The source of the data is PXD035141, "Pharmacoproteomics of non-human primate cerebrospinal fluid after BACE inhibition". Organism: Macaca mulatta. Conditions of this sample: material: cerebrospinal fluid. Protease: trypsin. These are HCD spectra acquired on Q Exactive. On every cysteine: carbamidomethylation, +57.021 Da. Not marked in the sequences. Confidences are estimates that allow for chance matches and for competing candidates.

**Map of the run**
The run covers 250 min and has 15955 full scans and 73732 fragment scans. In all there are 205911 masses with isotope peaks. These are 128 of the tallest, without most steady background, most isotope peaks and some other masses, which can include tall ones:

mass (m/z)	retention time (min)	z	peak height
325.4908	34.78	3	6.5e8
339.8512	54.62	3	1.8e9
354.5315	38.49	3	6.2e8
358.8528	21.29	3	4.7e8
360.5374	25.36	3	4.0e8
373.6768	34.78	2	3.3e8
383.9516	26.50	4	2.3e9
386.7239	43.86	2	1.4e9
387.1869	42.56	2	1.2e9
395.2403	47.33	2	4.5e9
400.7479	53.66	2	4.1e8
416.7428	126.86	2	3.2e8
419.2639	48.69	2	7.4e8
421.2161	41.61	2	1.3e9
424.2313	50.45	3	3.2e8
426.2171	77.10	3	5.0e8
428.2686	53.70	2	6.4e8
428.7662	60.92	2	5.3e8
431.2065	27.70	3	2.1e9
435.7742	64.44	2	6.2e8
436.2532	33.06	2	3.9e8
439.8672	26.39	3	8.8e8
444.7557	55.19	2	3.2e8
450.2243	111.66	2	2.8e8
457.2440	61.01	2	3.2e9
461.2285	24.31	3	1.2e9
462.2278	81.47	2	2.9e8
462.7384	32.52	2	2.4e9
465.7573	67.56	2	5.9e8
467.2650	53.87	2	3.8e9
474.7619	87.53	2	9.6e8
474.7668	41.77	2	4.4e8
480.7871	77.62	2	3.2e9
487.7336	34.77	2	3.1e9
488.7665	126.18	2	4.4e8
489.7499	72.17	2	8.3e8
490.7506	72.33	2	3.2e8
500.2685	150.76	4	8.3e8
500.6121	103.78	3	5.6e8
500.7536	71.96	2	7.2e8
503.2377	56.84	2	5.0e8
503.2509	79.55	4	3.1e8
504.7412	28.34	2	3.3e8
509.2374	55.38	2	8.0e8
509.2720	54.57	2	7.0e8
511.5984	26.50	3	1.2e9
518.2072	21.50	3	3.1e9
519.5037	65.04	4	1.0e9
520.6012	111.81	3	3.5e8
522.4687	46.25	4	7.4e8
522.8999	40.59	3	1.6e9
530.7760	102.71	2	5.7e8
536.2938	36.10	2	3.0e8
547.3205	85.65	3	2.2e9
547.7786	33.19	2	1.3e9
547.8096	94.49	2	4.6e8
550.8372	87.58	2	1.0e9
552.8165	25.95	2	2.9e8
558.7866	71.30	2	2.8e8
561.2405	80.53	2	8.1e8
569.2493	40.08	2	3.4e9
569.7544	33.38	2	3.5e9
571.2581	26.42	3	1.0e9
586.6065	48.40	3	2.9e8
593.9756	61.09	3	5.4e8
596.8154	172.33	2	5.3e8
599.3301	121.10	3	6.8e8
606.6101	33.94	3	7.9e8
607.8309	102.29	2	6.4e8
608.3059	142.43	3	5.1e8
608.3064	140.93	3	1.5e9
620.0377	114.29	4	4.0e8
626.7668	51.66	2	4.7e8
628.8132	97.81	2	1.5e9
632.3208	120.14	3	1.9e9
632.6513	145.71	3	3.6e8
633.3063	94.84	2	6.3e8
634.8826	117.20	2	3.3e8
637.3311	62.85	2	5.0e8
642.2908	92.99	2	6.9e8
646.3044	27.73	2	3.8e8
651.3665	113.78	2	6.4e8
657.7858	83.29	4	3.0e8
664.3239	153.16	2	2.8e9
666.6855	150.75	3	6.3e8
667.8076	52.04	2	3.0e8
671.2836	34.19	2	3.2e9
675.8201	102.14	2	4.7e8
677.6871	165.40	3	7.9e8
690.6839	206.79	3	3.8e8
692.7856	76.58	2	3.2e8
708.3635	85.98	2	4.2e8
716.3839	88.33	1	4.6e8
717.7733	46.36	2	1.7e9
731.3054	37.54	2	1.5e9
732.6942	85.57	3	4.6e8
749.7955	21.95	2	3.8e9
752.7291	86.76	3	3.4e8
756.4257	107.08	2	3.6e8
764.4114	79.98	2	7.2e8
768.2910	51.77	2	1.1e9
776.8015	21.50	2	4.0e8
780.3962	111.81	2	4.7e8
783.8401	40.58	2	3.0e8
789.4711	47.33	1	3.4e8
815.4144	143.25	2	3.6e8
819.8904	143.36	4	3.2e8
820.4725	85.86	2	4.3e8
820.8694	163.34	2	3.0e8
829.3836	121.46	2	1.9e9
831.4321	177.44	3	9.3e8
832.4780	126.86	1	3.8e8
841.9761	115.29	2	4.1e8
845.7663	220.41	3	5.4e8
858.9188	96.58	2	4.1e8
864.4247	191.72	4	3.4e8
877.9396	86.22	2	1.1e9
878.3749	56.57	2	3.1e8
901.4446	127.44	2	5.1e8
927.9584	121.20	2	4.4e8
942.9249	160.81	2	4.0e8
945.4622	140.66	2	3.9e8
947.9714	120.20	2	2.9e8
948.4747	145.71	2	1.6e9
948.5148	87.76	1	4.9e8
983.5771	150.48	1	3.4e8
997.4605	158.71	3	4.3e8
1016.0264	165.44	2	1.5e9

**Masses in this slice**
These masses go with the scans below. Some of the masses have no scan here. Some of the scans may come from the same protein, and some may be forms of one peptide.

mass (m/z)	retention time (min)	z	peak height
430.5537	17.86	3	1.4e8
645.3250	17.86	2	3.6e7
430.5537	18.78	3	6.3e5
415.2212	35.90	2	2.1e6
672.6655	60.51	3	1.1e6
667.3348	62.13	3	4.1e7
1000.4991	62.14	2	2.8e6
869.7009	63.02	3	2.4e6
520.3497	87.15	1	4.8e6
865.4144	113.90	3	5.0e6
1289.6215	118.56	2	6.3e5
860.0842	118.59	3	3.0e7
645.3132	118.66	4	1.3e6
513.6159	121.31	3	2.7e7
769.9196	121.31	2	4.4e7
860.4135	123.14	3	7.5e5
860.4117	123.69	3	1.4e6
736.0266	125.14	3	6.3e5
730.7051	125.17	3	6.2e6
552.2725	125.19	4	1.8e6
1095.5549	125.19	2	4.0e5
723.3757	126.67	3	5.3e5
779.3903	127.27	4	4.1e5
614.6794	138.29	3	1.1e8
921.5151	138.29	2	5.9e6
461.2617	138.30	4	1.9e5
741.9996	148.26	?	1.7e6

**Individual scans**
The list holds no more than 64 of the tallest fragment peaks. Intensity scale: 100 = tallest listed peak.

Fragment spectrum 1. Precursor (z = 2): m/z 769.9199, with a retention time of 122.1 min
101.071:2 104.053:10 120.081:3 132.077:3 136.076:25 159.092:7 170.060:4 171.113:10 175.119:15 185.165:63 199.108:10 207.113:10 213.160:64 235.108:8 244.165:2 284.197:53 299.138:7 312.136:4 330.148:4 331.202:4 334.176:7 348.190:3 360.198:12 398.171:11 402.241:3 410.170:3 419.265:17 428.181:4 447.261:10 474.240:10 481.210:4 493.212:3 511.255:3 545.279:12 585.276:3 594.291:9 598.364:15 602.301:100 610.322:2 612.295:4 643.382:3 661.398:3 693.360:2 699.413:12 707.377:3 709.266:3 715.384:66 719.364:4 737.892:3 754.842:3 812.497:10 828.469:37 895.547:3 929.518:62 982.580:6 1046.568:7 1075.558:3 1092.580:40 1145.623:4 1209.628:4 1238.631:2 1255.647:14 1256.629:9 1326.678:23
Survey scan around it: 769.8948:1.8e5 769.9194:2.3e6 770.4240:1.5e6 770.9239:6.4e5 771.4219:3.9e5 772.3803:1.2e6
Proposed sequence: LVAYYTLIGANGQR (99%)
From: Complement C3 (C3, H9EXI6)
Peak annotations: 101.071: immonium Q, 136.076: immonium Y, 171.113: int(VA), 175.119: y1, 185.165: a2, 207.113: int(AY-CO), 213.160: b2, 235.108: int(AY), 284.197: b3, 334.176: int(VAY), 360.198: y3, 398.171: int(AYY), 410.170: int(YYT-H2O), 419.265: a4, 428.181: int(YYT), 447.261: b4, 474.240: y4, 545.279: y5, 585.276: y6-NH3, 602.301: y6, 610.322: b5, 693.360: b6-H2O, 715.384: y7, 828.469: y8, 929.518: y9, 1075.558: y10-NH3, 1092.580: y10, 1255.647: y11, 1326.678: y12

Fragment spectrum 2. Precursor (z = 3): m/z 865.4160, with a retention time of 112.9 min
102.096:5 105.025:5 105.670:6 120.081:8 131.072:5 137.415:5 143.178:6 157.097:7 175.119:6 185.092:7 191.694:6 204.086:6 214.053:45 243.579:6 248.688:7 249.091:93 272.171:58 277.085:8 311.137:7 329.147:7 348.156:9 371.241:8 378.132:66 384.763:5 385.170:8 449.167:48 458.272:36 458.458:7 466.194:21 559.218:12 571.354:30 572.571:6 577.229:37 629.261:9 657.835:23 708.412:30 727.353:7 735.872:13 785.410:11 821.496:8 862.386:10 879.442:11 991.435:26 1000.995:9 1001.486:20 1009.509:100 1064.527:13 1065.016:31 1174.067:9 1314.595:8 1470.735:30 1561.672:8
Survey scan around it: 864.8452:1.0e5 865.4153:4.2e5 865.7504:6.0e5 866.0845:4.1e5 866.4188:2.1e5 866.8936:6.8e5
Proposed sequence: TM[+15.9949]EAQPYSTVGNSNNYLHLSVPR (99%)
From: Complement C3 (C3, H9EXI6)
Peak annotations: 157.097: int(VG), 175.119: y1, 185.092: b2-CH4SO, 249.091: b2, 272.171: y2, 277.085: int(M[+15.9949]E), 329.147: int(EAQ), 348.156: int(PYS), 371.241: y3, 378.132: b3, 385.170: b4-CH4SO, 449.167: b4, 458.272: y4, 559.218: b5-H2O, 571.354: y5, 577.229: b5, 708.412: y6, 727.353: y13-NH3++, 735.872: y13++, 785.410: y14++, 821.496: y7, 879.442: y16++, 1000.995: y18-NH3++, 1009.509: y18++, 1064.527: y19-H2O++, 1065.016: y19-NH3++, 1470.735: y13

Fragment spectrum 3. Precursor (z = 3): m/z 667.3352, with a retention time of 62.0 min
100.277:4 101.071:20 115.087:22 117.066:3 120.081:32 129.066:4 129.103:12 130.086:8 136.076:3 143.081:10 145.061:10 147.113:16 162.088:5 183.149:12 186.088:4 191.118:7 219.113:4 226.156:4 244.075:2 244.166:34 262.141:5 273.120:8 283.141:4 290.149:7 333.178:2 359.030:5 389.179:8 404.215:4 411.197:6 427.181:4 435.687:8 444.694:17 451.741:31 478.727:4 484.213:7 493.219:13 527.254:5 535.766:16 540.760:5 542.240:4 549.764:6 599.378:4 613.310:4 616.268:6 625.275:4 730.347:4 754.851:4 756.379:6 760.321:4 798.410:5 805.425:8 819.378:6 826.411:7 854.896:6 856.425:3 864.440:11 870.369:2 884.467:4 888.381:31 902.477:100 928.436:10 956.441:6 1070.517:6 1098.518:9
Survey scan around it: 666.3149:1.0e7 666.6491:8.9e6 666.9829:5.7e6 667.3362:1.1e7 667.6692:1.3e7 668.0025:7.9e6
Proposed sequence: SGQSEDRQPLPGQQMTLK (99%)
From: Complement C3 (C3, H9EXI6)
Peak annotations: 101.071: immonium Q, 117.066: a2, 129.103: y1-H2O, 130.086: y1-NH3, 145.061: b2, 147.113: y1, 186.088: int(GQ), 273.120: b3, 283.141: int(PGQ), 411.197: int(PGQQ), 435.687: b8-H2O++, 444.694: b8++, 451.741: y8++, 484.213: b9-H2O++, 493.219: b9++, 540.760: b10-H2O++, 542.240: int(PGQQM), 549.764: b10++, 754.851: b14++, 760.321: b7, 805.425: y7, 864.440: y15++, 870.369: b8-H2O, 884.467: y8-H2O, 888.381: b8, 902.477: y8, 1070.517: a10, 1098.518: b10

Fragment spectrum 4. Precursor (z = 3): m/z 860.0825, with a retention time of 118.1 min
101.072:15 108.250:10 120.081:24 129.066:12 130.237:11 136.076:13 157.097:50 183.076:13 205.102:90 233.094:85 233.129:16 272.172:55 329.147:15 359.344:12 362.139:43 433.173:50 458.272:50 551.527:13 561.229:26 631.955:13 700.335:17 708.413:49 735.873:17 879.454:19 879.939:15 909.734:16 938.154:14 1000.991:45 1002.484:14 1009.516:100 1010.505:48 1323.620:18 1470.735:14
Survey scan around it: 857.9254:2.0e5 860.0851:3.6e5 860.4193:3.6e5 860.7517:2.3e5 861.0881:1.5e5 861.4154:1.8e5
Relative to scan 2, this peptide measures about 16.00 Da lighter. Shared peaks include scan 2's y2, y4, y6, y13, y13++, y16++ and y18++. Moved by the same mass: scan 2's b2 to 233.094, b3 to 362.139, b4 to 433.173, b5 to 561.229.
Proposed sequence: TMEAQPYSTVGNSNNYLHLSVPR (90%)
From: Complement C3 (C3, H9EXI6)
Peak annotations: 101.072: immonium Q, 136.076: immonium Y, 157.097: int(VG), 205.102: a2, 233.094: b2, 272.172: y2, 329.147: int(EAQ), 362.139: b3, 433.173: b4, 458.272: y4, 561.229: b5, 708.413: y6, 735.873: y13++, 879.454: y16++, 1000.991: y18-NH3++, 1009.516: y18++, 1470.735: y13

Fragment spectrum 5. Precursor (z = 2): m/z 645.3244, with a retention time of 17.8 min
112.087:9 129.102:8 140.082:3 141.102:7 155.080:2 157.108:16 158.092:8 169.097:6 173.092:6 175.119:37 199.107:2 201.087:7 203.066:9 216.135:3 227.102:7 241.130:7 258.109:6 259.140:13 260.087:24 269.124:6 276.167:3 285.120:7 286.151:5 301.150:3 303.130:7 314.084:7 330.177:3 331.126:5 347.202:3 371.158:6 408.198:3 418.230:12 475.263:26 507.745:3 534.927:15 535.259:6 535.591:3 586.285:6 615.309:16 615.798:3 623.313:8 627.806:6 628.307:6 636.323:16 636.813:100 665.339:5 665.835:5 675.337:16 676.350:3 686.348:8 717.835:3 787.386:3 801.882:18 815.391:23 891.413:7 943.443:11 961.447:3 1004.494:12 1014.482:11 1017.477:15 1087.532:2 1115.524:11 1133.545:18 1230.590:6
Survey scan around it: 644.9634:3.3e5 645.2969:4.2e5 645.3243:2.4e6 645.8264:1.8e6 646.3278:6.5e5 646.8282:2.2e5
Proposed sequence: RELSEAEQATR (99%)
From: Complement C3 (C3, H9EXI6)
Peak annotations: 112.087: immonium R-NH3, 155.080: int(AT-H2O), 157.108: y1-H2O, 158.092: y1-NH3, 173.092: int(AT), 175.119: y1, 201.087: int(EA), 258.109: int(EQ), 259.140: y2-NH3, 269.124: b2-NH3, 276.167: y2, 286.151: b2, 301.150: int(QAT), 330.177: y3-NH3, 347.202: y3, 408.198: b7++, 475.263: y4, 507.745: b9++, 586.285: y5-H2O, 615.309: b5, 636.323: precursor-H2O++, 636.813: precursor-NH3++, 675.337: y6, 686.348: b6, 815.391: b7, 891.413: y8, 943.443: b8, 1004.494: y9, 1014.482: b9, 1087.532: a10, 1115.524: b10, 1133.545: y10

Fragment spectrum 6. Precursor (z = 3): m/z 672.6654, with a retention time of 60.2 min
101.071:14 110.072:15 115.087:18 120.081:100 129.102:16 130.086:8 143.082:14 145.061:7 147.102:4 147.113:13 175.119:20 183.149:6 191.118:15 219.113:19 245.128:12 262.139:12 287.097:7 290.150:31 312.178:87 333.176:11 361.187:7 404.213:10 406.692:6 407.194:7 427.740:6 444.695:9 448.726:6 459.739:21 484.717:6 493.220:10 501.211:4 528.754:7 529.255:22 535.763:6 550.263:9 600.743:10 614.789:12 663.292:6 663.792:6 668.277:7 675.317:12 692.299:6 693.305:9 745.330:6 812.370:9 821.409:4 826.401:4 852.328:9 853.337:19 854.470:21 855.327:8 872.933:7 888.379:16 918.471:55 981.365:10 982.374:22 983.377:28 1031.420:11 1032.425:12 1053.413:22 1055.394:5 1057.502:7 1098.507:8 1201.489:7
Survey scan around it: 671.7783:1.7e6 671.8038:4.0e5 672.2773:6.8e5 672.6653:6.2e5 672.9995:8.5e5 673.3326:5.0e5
Relative to scan 3, this peptide measures about 15.99 Da heavier. Recurring here: scan 3's b2, b8, b8++, b9++, b10 and y1. Shifted by that mass, divided by the ion's charge: scan 3's y8 to 918.471, y8++ to 459.739.
Proposed sequence: SGQSEDRQPLPGQQM[+15.9949]TLK (90%)
From: Complement C3 (C3, H9EXI6)
Peak annotations: 101.071: immonium Q, 129.102: y1-H2O, 130.086: y1-NH3, 145.061: b2, 147.113: y1, 427.740: y8-CH4SO++, 444.695: b8++, 459.739: y8++, 493.220: b9++, 854.470: y8-CH4SO, 888.379: b8, 918.471: y8, 1098.507: b10
Likely co-fragmented peptide: AAFAECCQAADK/2 at m/z 671.28, with 143.082: b2, 262.139: y2, 290.150: b3, 333.176: y3, 361.187: b4, 404.213: y4, 692.299: y6, 852.328: y7

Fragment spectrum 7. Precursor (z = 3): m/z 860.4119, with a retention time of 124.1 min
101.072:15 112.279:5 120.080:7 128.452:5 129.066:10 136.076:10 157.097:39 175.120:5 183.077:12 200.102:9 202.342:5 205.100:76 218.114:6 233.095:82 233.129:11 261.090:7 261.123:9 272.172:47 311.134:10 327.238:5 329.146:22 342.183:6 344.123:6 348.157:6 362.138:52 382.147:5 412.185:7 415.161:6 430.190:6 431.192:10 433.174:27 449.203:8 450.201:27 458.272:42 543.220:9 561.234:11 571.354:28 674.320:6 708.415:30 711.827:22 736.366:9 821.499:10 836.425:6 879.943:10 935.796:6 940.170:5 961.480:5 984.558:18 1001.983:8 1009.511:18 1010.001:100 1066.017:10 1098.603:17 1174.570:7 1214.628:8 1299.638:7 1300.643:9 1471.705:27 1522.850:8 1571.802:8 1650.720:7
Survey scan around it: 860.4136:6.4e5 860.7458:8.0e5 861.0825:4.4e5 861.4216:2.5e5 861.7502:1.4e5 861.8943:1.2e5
Relative to scan 4, the neutral mass is about 0.99 Da heavier. Shared peaks include that scan's b2, b3, b4, b5, y2, y4 and y6. Shifted by that mass, divided by the ion's charge: that scan's y13++ to 736.366, y16++ to 879.943, y18++ to 1010.001.
Proposed sequence: TMEAQPYSTVGNSN[+0.9840]NYLHLSVPR (65%) or TMEAQPYSTVGN[+0.9840]SNNYLHLSVPR (30%)
From: Complement C3 (C3, H9EXI6)
Peak annotations (top candidate): 101.072: immonium Q, 136.076: immonium Y, 157.097: int(VG), 175.120: y1, 200.102: int(AQ), 205.100: a2, 233.095: b2, 233.129: int(PY-CO), 261.090: int(ME), 261.123: int(PY), 272.172: y2, 311.134: int(EAQ-H2O), 329.146: int(EAQ), 344.123: b3-H2O, 348.157: int(PYS), 362.138: b3, 415.161: b4-H2O, 433.174: b4, 449.203: int(PYST), 458.272: y4, 543.220: b5-H2O, 561.234: b5, 571.354: y5, 708.415: y6, 736.366: y13++, 821.499: y7, 836.425: y15++, 879.943: y16++, 961.480: y17++, 984.558: y8, 1010.001: y18++, 1098.603: y9

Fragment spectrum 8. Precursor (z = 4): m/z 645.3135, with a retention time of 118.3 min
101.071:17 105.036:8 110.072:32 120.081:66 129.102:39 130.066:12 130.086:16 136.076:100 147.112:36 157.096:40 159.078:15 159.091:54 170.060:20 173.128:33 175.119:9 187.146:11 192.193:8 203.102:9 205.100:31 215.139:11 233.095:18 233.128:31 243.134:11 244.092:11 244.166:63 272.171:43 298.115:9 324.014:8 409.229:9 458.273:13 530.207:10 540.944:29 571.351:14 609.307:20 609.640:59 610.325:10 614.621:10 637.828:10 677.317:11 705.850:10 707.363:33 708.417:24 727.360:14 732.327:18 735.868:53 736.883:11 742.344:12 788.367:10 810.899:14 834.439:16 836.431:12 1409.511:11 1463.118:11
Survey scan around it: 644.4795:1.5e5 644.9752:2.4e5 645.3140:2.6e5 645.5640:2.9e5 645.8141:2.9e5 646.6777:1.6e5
The same neutral mass as scan 4, in a different charge state and at about the same time. The peaks in common include scan 4's b2, y2, y4, y6 and y13++.
Proposed sequence: TMEAQPYSTVGNSNNYLHLSVPR (90%)
From: Complement C3 (C3, H9EXI6)
Peak annotations: 101.071: immonium Q, 110.072: immonium H, 136.076: immonium Y, 175.119: y1, 205.100: a2, 233.095: b2, 272.171: y2, 458.273: y4, 571.351: y5, 707.363: y12++, 708.417: y6, 727.360: y13-NH3++, 735.868: y13++

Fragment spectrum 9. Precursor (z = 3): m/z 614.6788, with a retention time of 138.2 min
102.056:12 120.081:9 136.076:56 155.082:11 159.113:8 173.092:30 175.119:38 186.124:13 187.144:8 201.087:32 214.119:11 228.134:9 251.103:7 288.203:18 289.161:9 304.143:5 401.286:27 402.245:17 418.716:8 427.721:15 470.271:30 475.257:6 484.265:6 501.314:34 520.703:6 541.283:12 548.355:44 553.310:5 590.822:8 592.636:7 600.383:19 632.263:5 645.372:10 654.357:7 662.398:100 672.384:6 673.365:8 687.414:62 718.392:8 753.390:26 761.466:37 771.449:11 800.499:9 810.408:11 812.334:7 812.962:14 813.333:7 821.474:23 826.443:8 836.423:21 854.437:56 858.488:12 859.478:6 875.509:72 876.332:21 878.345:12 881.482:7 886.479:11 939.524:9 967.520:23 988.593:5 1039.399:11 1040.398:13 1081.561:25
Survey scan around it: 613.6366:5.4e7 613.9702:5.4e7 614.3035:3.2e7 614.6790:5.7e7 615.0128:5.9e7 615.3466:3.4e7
Proposed sequence: AELRPGETLNVNFLLR (99%)
From: Complement C3 (C3, H9EXI6)
Peak annotations: 102.056: immonium E, 120.081: immonium F, 155.082: int(PG), 173.092: a2, 175.119: y1, 186.124: int(NV-CO), 201.087: b2, 214.119: int(NV), 228.134: int(LN), 288.203: y2, 401.286: y3, 418.716: b8-H2O++, 427.721: b8++, 470.271: b4, 475.257: b9-H2O++, 484.265: b9++, 541.283: b10++, 548.355: y4, 590.822: b11++, 645.372: y5-NH3, 662.398: y5, 753.390: b7, 761.466: y6, 812.962: y14-NH3++, 821.474: y14++, 826.443: a8, 836.423: b8-H2O, 854.437: b8, 858.488: y7-NH3, 875.509: y7, 939.524: a9, 967.520: b9, 988.593: y8, 1081.561: b10
Likely co-fragmented peptide: RM[+15.9949]PCAEDYLSVVLNR/3 at m/z 613.64, with 289.161: y2, 304.143: b2, 402.245: y3, 501.314: y4, 600.383: y5, 632.263: b5, 687.414: y6, 800.499: y7, 876.332: b7, 1039.399: b8

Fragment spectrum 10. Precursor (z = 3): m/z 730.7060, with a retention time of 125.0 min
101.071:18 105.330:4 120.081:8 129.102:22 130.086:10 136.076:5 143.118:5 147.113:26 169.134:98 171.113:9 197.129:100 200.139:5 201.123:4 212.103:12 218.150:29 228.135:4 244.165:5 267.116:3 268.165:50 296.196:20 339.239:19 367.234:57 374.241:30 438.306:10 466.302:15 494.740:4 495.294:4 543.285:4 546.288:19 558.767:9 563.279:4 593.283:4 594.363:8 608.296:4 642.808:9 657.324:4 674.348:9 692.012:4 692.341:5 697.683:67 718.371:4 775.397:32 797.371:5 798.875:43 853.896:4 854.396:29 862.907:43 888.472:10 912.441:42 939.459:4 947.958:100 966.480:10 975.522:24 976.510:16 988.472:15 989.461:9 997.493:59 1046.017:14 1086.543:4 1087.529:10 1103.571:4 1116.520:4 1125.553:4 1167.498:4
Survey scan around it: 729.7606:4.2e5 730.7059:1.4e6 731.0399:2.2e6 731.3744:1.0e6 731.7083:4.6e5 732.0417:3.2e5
Proposed sequence: VPVAVQGEDAVQSLTQGDGVAK with a sodium ion in place of a proton (+21.982 Da) (unlocalised) (90%)
From: Complement C3 (C3, H9EXI6)
Peak annotations: 101.071: immonium Q, 129.102: y1-H2O, 130.086: y1-NH3, 143.118: int(VA-CO), 147.113: y1, 169.134: a2, 171.113: int(VA), 197.129: b2, 200.139: y2-H2O, 201.123: y2-NH3, 218.150: y2, 228.135: int(VQ), 268.165: int(PVA), 296.196: b3, 339.239: a4, 367.234: b4, 374.241: y4, 438.306: a5, 466.302: b5, 495.294: int(PVAVQ), 543.285: y11-H2O++, 546.288: y6, 594.363: b6, 657.324: y7-NH3, 674.348: y7, 697.683: y21+++, 775.397: y8, 798.875: y16++, 853.896: y17-H2O++, 854.396: y17-NH3++, 862.907: y17++, 888.472: y9, 912.441: y18++, 947.958: y19++, 975.522: y10, 988.472: b10, 997.493: y20++, 1046.017: y21++, 1086.543: y11-NH3, 1087.529: b11, 1103.571: y11

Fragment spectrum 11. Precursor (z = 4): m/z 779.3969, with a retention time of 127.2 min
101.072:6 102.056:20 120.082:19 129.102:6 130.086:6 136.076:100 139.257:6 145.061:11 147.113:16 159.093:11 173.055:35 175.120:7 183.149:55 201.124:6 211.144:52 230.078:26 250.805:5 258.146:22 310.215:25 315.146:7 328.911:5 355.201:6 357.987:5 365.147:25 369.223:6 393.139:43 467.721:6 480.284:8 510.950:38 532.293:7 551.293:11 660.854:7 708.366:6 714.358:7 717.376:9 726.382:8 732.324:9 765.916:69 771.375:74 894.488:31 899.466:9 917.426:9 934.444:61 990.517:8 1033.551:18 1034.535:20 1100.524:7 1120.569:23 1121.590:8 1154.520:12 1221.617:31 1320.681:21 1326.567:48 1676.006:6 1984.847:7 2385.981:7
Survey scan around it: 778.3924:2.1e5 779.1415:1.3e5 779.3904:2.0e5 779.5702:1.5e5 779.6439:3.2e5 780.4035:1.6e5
Proposed sequence: LHSGSDM[+15.9949]VQAERSGIPIVTSPYQIHFTK (90%)
From: Complement C3 (C3, H9EXI6)
Peak annotations: 101.072: immonium Q, 102.056: immonium E, 120.082: immonium F, 129.102: y1-H2O, 130.086: y1-NH3, 136.076: immonium Y, 147.113: y1, 258.146: int(SGI), 310.215: int(PIV), 510.950: y13+++, 532.293: y4, 660.854: y11++, 765.916: y13++, 894.488: y16++, 1033.551: y8, 1120.569: y9, 1221.617: y10, 1320.681: y11

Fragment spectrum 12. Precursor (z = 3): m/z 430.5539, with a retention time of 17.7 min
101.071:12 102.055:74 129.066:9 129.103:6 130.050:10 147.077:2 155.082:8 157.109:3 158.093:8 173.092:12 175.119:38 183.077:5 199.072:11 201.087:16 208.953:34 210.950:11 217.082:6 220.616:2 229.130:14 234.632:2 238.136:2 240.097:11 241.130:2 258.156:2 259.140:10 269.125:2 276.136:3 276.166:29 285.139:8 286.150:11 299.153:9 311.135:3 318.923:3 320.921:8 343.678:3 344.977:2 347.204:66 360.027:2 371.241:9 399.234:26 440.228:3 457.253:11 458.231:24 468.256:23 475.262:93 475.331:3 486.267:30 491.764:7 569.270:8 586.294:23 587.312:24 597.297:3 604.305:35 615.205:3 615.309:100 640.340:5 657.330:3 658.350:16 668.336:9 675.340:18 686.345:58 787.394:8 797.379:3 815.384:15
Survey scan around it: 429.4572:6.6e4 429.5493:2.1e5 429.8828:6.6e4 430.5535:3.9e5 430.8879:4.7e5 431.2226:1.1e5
Same neutral mass as scan 5, in a different charge state and at about the same time. The peaks in common include that scan's b5, b6, b7, y1, y2, y3, y4 and y6.
Proposed sequence: RELSEAEQATR (99%)
From: Complement C3 (C3, H9EXI6)
Peak annotations: 101.071: immonium Q, 102.055: immonium E, 155.082: int(AT-H2O), 157.109: y1-H2O, 158.093: y1-NH3, 173.092: int(AT), 175.119: y1, 183.077: int(EA-H2O), 199.072: int(SE-H2O), 201.087: int(EA), 217.082: int(SE), 229.130: y4-H2O++, 234.632: b4-H2O++, 238.136: y4++, 258.156: a2, 259.140: y2-NH3, 269.125: b2-NH3, 276.166: y2, 286.150: b2, 299.153: b5-H2O++, 343.678: b6++, 347.204: y3, 371.241: a3, 399.234: b3, 457.253: y4-H2O, 458.231: y4-NH3, 468.256: b4-H2O, 475.262: y4, 486.267: b4, 586.294: y5-H2O, 587.312: a5, 597.297: b5-H2O, 604.305: y5, 615.309: b5, 657.330: y6-H2O, 658.350: a6, 668.336: b6-H2O, 675.340: y6, 686.345: b6, 787.394: a7, 797.379: b7-H2O, 815.384: b7

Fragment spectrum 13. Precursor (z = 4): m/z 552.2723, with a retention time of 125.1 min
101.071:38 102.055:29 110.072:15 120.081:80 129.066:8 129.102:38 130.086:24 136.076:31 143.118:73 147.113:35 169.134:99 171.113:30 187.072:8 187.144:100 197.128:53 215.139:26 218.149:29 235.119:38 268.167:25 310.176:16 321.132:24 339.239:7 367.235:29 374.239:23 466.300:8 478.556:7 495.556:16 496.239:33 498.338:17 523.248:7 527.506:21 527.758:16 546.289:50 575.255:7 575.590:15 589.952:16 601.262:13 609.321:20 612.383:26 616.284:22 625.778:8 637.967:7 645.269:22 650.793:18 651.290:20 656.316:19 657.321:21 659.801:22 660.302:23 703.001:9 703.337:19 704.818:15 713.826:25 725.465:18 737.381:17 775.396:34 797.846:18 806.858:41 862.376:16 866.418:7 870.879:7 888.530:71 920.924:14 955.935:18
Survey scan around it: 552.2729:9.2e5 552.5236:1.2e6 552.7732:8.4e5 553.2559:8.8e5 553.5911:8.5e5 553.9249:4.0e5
Against scan 10, the neutral mass is about 15.96 Da heavier. The peaks in common include scan 10's b2, b4, b5, y1, y2, y4, y6 and y8. Shifted by that mass, divided by the ion's charge: that scan's y16++ to 806.858, y17++ to 870.879, y19++ to 955.935.
Proposed sequence: VPVAVQGEDAVQSLTQGDGVAK with a calcium ion in place of two protons (+37.947 Da) (unlocalised) (90%)
From: Complement C3 (C3, H9EXI6)
Peak annotations: 101.071: immonium Q, 102.055: immonium E, 129.102: y1-H2O, 130.086: y1-NH3, 147.113: y1, 169.134: a2, 197.128: b2, 218.149: y2, 268.167: int(PVA), 339.239: a4, 367.235: b4, 374.239: y4, 466.300: b5, 527.506: y21++++, 527.758: y21++++ isotope, 546.289: y6, 657.321: y7-NH3, 704.818: y14-H2O++, 713.826: y14++, 775.396: y8, 797.846: y16-H2O++, 806.858: y16++, 862.376: y17-NH3++, 870.879: y17++, 955.935: y19++

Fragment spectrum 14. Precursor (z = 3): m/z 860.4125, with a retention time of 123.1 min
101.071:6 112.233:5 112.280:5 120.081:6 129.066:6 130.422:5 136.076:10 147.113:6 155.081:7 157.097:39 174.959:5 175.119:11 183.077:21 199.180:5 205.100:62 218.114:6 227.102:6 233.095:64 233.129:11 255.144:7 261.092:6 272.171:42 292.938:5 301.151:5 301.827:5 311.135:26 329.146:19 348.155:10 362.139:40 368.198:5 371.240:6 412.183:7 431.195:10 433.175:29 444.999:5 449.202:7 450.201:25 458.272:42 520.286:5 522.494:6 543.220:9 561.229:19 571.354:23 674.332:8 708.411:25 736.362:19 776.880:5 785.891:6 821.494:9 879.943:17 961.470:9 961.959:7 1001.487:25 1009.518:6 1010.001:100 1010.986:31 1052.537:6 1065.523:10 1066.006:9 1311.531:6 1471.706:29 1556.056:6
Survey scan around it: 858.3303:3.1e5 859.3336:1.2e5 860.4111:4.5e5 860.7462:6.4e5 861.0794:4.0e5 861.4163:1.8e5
Proposed sequence: TMEAQPYSTVGN[+0.9840]SNNYLHLSVPR (35%) or TMEAQPYSTVGNSNN[+0.9840]YLHLSVPR (30%) or TMEAQPYSTVGNSN[+0.9840]NYLHLSVPR (30%)
From: Complement C3 (C3, H9EXI6)
Peak annotations (top candidate): 101.071: immonium Q, 136.076: immonium Y, 157.097: int(VG), 175.119: y1, 205.100: a2, 233.095: b2, 255.144: y2-NH3, 261.092: int(ME), 272.171: y2, 311.135: int(EAQ-H2O), 329.146: int(EAQ), 348.155: int(PYS), 362.139: b3, 371.240: y3, 433.175: b4, 449.202: int(PYST), 458.272: y4, 543.220: b5-H2O, 561.229: b5, 571.354: y5, 708.411: y6, 736.362: y13++, 785.891: y14++, 821.494: y7, 879.943: y16++, 961.470: y17++, 1001.487: y18-NH3++, 1010.001: y18++, 1065.523: y19-NH3++, 1471.706: y13

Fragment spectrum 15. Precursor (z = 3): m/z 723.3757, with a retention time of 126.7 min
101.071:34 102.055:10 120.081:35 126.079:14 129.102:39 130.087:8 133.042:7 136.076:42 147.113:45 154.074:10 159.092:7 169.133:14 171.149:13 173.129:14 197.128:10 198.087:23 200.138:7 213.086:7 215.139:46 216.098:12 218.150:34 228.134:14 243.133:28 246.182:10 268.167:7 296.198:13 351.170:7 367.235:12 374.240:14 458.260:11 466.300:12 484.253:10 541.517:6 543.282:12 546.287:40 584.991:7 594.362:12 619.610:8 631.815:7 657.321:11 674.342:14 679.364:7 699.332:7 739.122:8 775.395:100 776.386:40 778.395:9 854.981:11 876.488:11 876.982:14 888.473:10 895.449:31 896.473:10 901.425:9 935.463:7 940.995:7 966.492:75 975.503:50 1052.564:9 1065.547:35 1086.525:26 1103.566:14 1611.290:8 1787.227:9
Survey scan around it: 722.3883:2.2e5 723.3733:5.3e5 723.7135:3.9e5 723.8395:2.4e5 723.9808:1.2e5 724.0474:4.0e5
Against scan 10, the neutral mass is about 21.99 Da lighter. The peaks in common include that scan's y2, y4, y6, y7, y8, y9, y10 and y11. Shifted by that mass: scan 10's b10 to 966.492, b11 to 1065.547.
Proposed sequence: VPVAVQGEDAVQSLTQGDGVAK (99%)
From: Complement C3 (C3, H9EXI6)
Peak annotations: 101.071: immonium Q, 102.055: immonium E, 129.102: y1-H2O, 130.087: y1-NH3, 147.113: y1, 169.133: a2, 197.128: b2, 198.087: int(QS-H2O), 200.138: y2-H2O, 215.139: int(LT), 216.098: int(QS), 218.150: y2, 228.134: int(VQ), 268.167: int(PVA), 296.198: b3, 367.235: b4, 374.240: y4, 466.300: b5, 543.282: y11-H2O++, 546.287: y6, 594.362: b6, 657.321: y7-NH3, 674.342: y7, 775.395: y8, 888.473: y9, 895.449: b9, 966.492: b10, 975.503: y10, 1065.547: b11, 1086.525: y11-NH3, 1103.566: y11

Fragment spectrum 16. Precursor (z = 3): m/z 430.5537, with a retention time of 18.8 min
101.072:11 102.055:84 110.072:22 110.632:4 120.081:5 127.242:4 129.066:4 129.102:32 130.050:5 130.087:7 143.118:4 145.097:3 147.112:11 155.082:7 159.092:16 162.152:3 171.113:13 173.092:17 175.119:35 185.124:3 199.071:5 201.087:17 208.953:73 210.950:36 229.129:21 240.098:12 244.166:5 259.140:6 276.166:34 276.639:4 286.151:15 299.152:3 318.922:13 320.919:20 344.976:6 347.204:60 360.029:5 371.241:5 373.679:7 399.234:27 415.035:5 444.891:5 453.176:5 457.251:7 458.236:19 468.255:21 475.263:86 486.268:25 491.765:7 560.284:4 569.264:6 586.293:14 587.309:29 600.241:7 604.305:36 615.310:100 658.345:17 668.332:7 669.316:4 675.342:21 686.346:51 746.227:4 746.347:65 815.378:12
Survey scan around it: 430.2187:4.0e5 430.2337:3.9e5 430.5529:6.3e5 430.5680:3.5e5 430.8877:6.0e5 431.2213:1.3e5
The same precursor as scan 12. Shared peaks include scan 12's b5, b6, y1, y2, y3, y4, y5 and y6.
Proposed sequence: RELSEAEQATR (99%)
From: Complement C3 (C3, H9EXI6)
Peak annotations: 101.072: immonium Q, 102.055: immonium E, 145.097: int(AT-CO), 155.082: int(AT-H2O), 173.092: int(AT), 175.119: y1, 201.087: int(EA), 229.129: y4-H2O++, 259.140: y2-NH3, 276.166: y2, 286.151: b2, 299.152: b5-H2O++, 347.204: y3, 371.241: a3, 399.234: b3, 457.251: y4-H2O, 458.236: y4-NH3, 468.255: b4-H2O, 475.263: y4, 486.268: b4, 586.293: y5-H2O, 604.305: y5, 615.310: b5, 668.332: b6-H2O, 669.316: b6-NH3, 675.342: y6, 686.346: b6

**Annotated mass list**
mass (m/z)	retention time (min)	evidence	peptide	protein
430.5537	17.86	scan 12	RELSEAEQATR	Complement C3 (H9EXI6)
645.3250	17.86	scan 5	RELSEAEQATR	Complement C3 (H9EXI6)
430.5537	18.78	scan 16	RELSEAEQATR	Complement C3 (H9EXI6)
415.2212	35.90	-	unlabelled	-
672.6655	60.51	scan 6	SGQSEDRQPLPGQQM[+15.9949]TLK	Complement C3 (H9EXI6)
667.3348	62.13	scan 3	SGQSEDRQPLPGQQMTLK	Complement C3 (H9EXI6)
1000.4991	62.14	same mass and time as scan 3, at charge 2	SGQSEDRQPLPGQQMTLK	Complement C3 (H9EXI6)
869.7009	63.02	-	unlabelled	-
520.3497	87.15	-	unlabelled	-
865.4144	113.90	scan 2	TM[+15.9949]EAQPYSTVGNSNNYLHLSVPR	Complement C3 (H9EXI6)
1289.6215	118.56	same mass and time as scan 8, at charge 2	TMEAQPYSTVGNSNNYLHLSVPR	Complement C3 (H9EXI6)
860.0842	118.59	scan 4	TMEAQPYSTVGNSNNYLHLSVPR	Complement C3 (H9EXI6)
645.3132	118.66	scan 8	TMEAQPYSTVGNSNNYLHLSVPR	Complement C3 (H9EXI6)
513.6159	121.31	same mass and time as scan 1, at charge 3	LVAYYTLIGANGQR	Complement C3 (H9EXI6)
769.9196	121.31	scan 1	LVAYYTLIGANGQR	Complement C3 (H9EXI6)
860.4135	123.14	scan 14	TMEAQPYSTVGN[+0.9840]SNNYLHLSVPR (site uncertain)	Complement C3 (H9EXI6)
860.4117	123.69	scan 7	TMEAQPYSTVGNSN[+0.9840]NYLHLSVPR (site uncertain)	Complement C3 (H9EXI6)
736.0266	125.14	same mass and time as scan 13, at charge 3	VPVAVQGEDAVQSLTQGDGVAK with a calcium ion in place of two protons (+37.947 Da) (unlocalised)	Complement C3 (H9EXI6)
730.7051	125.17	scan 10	VPVAVQGEDAVQSLTQGDGVAK plus a sodium ion in place of a proton (+21.982 Da), site not determined	Complement C3 (H9EXI6)
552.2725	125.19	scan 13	VPVAVQGEDAVQSLTQGDGVAK, carrying a calcium ion in place of two protons (+37.947 Da) at an undetermined site	Complement C3 (H9EXI6)
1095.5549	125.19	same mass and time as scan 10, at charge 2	VPVAVQGEDAVQSLTQGDGVAK + a sodium ion in place of a proton (+21.982 Da) (site open)	Complement C3 (H9EXI6)
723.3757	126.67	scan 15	VPVAVQGEDAVQSLTQGDGVAK	Complement C3 (H9EXI6)
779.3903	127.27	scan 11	LHSGSDM[+15.9949]VQAERSGIPIVTSPYQIHFTK	Complement C3 (H9EXI6)
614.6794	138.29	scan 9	AELRPGETLNVNFLLR	Complement C3 (H9EXI6)
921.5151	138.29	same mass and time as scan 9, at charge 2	AELRPGETLNVNFLLR	Complement C3 (H9EXI6)
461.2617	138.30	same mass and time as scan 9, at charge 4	AELRPGETLNVNFLLR	Complement C3 (H9EXI6)
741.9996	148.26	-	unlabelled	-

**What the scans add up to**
- Scans 1, 2, 3, 4, 5, 6, 7, 8, 9, 10, 11, 12, 13, 14, 15 and 16: 7 peptides of Complement C3 (C3, H9EXI6). These scans cover residues 332-359, 387-408, 429-478, 531-544 and 567-584 of its 1663 residues.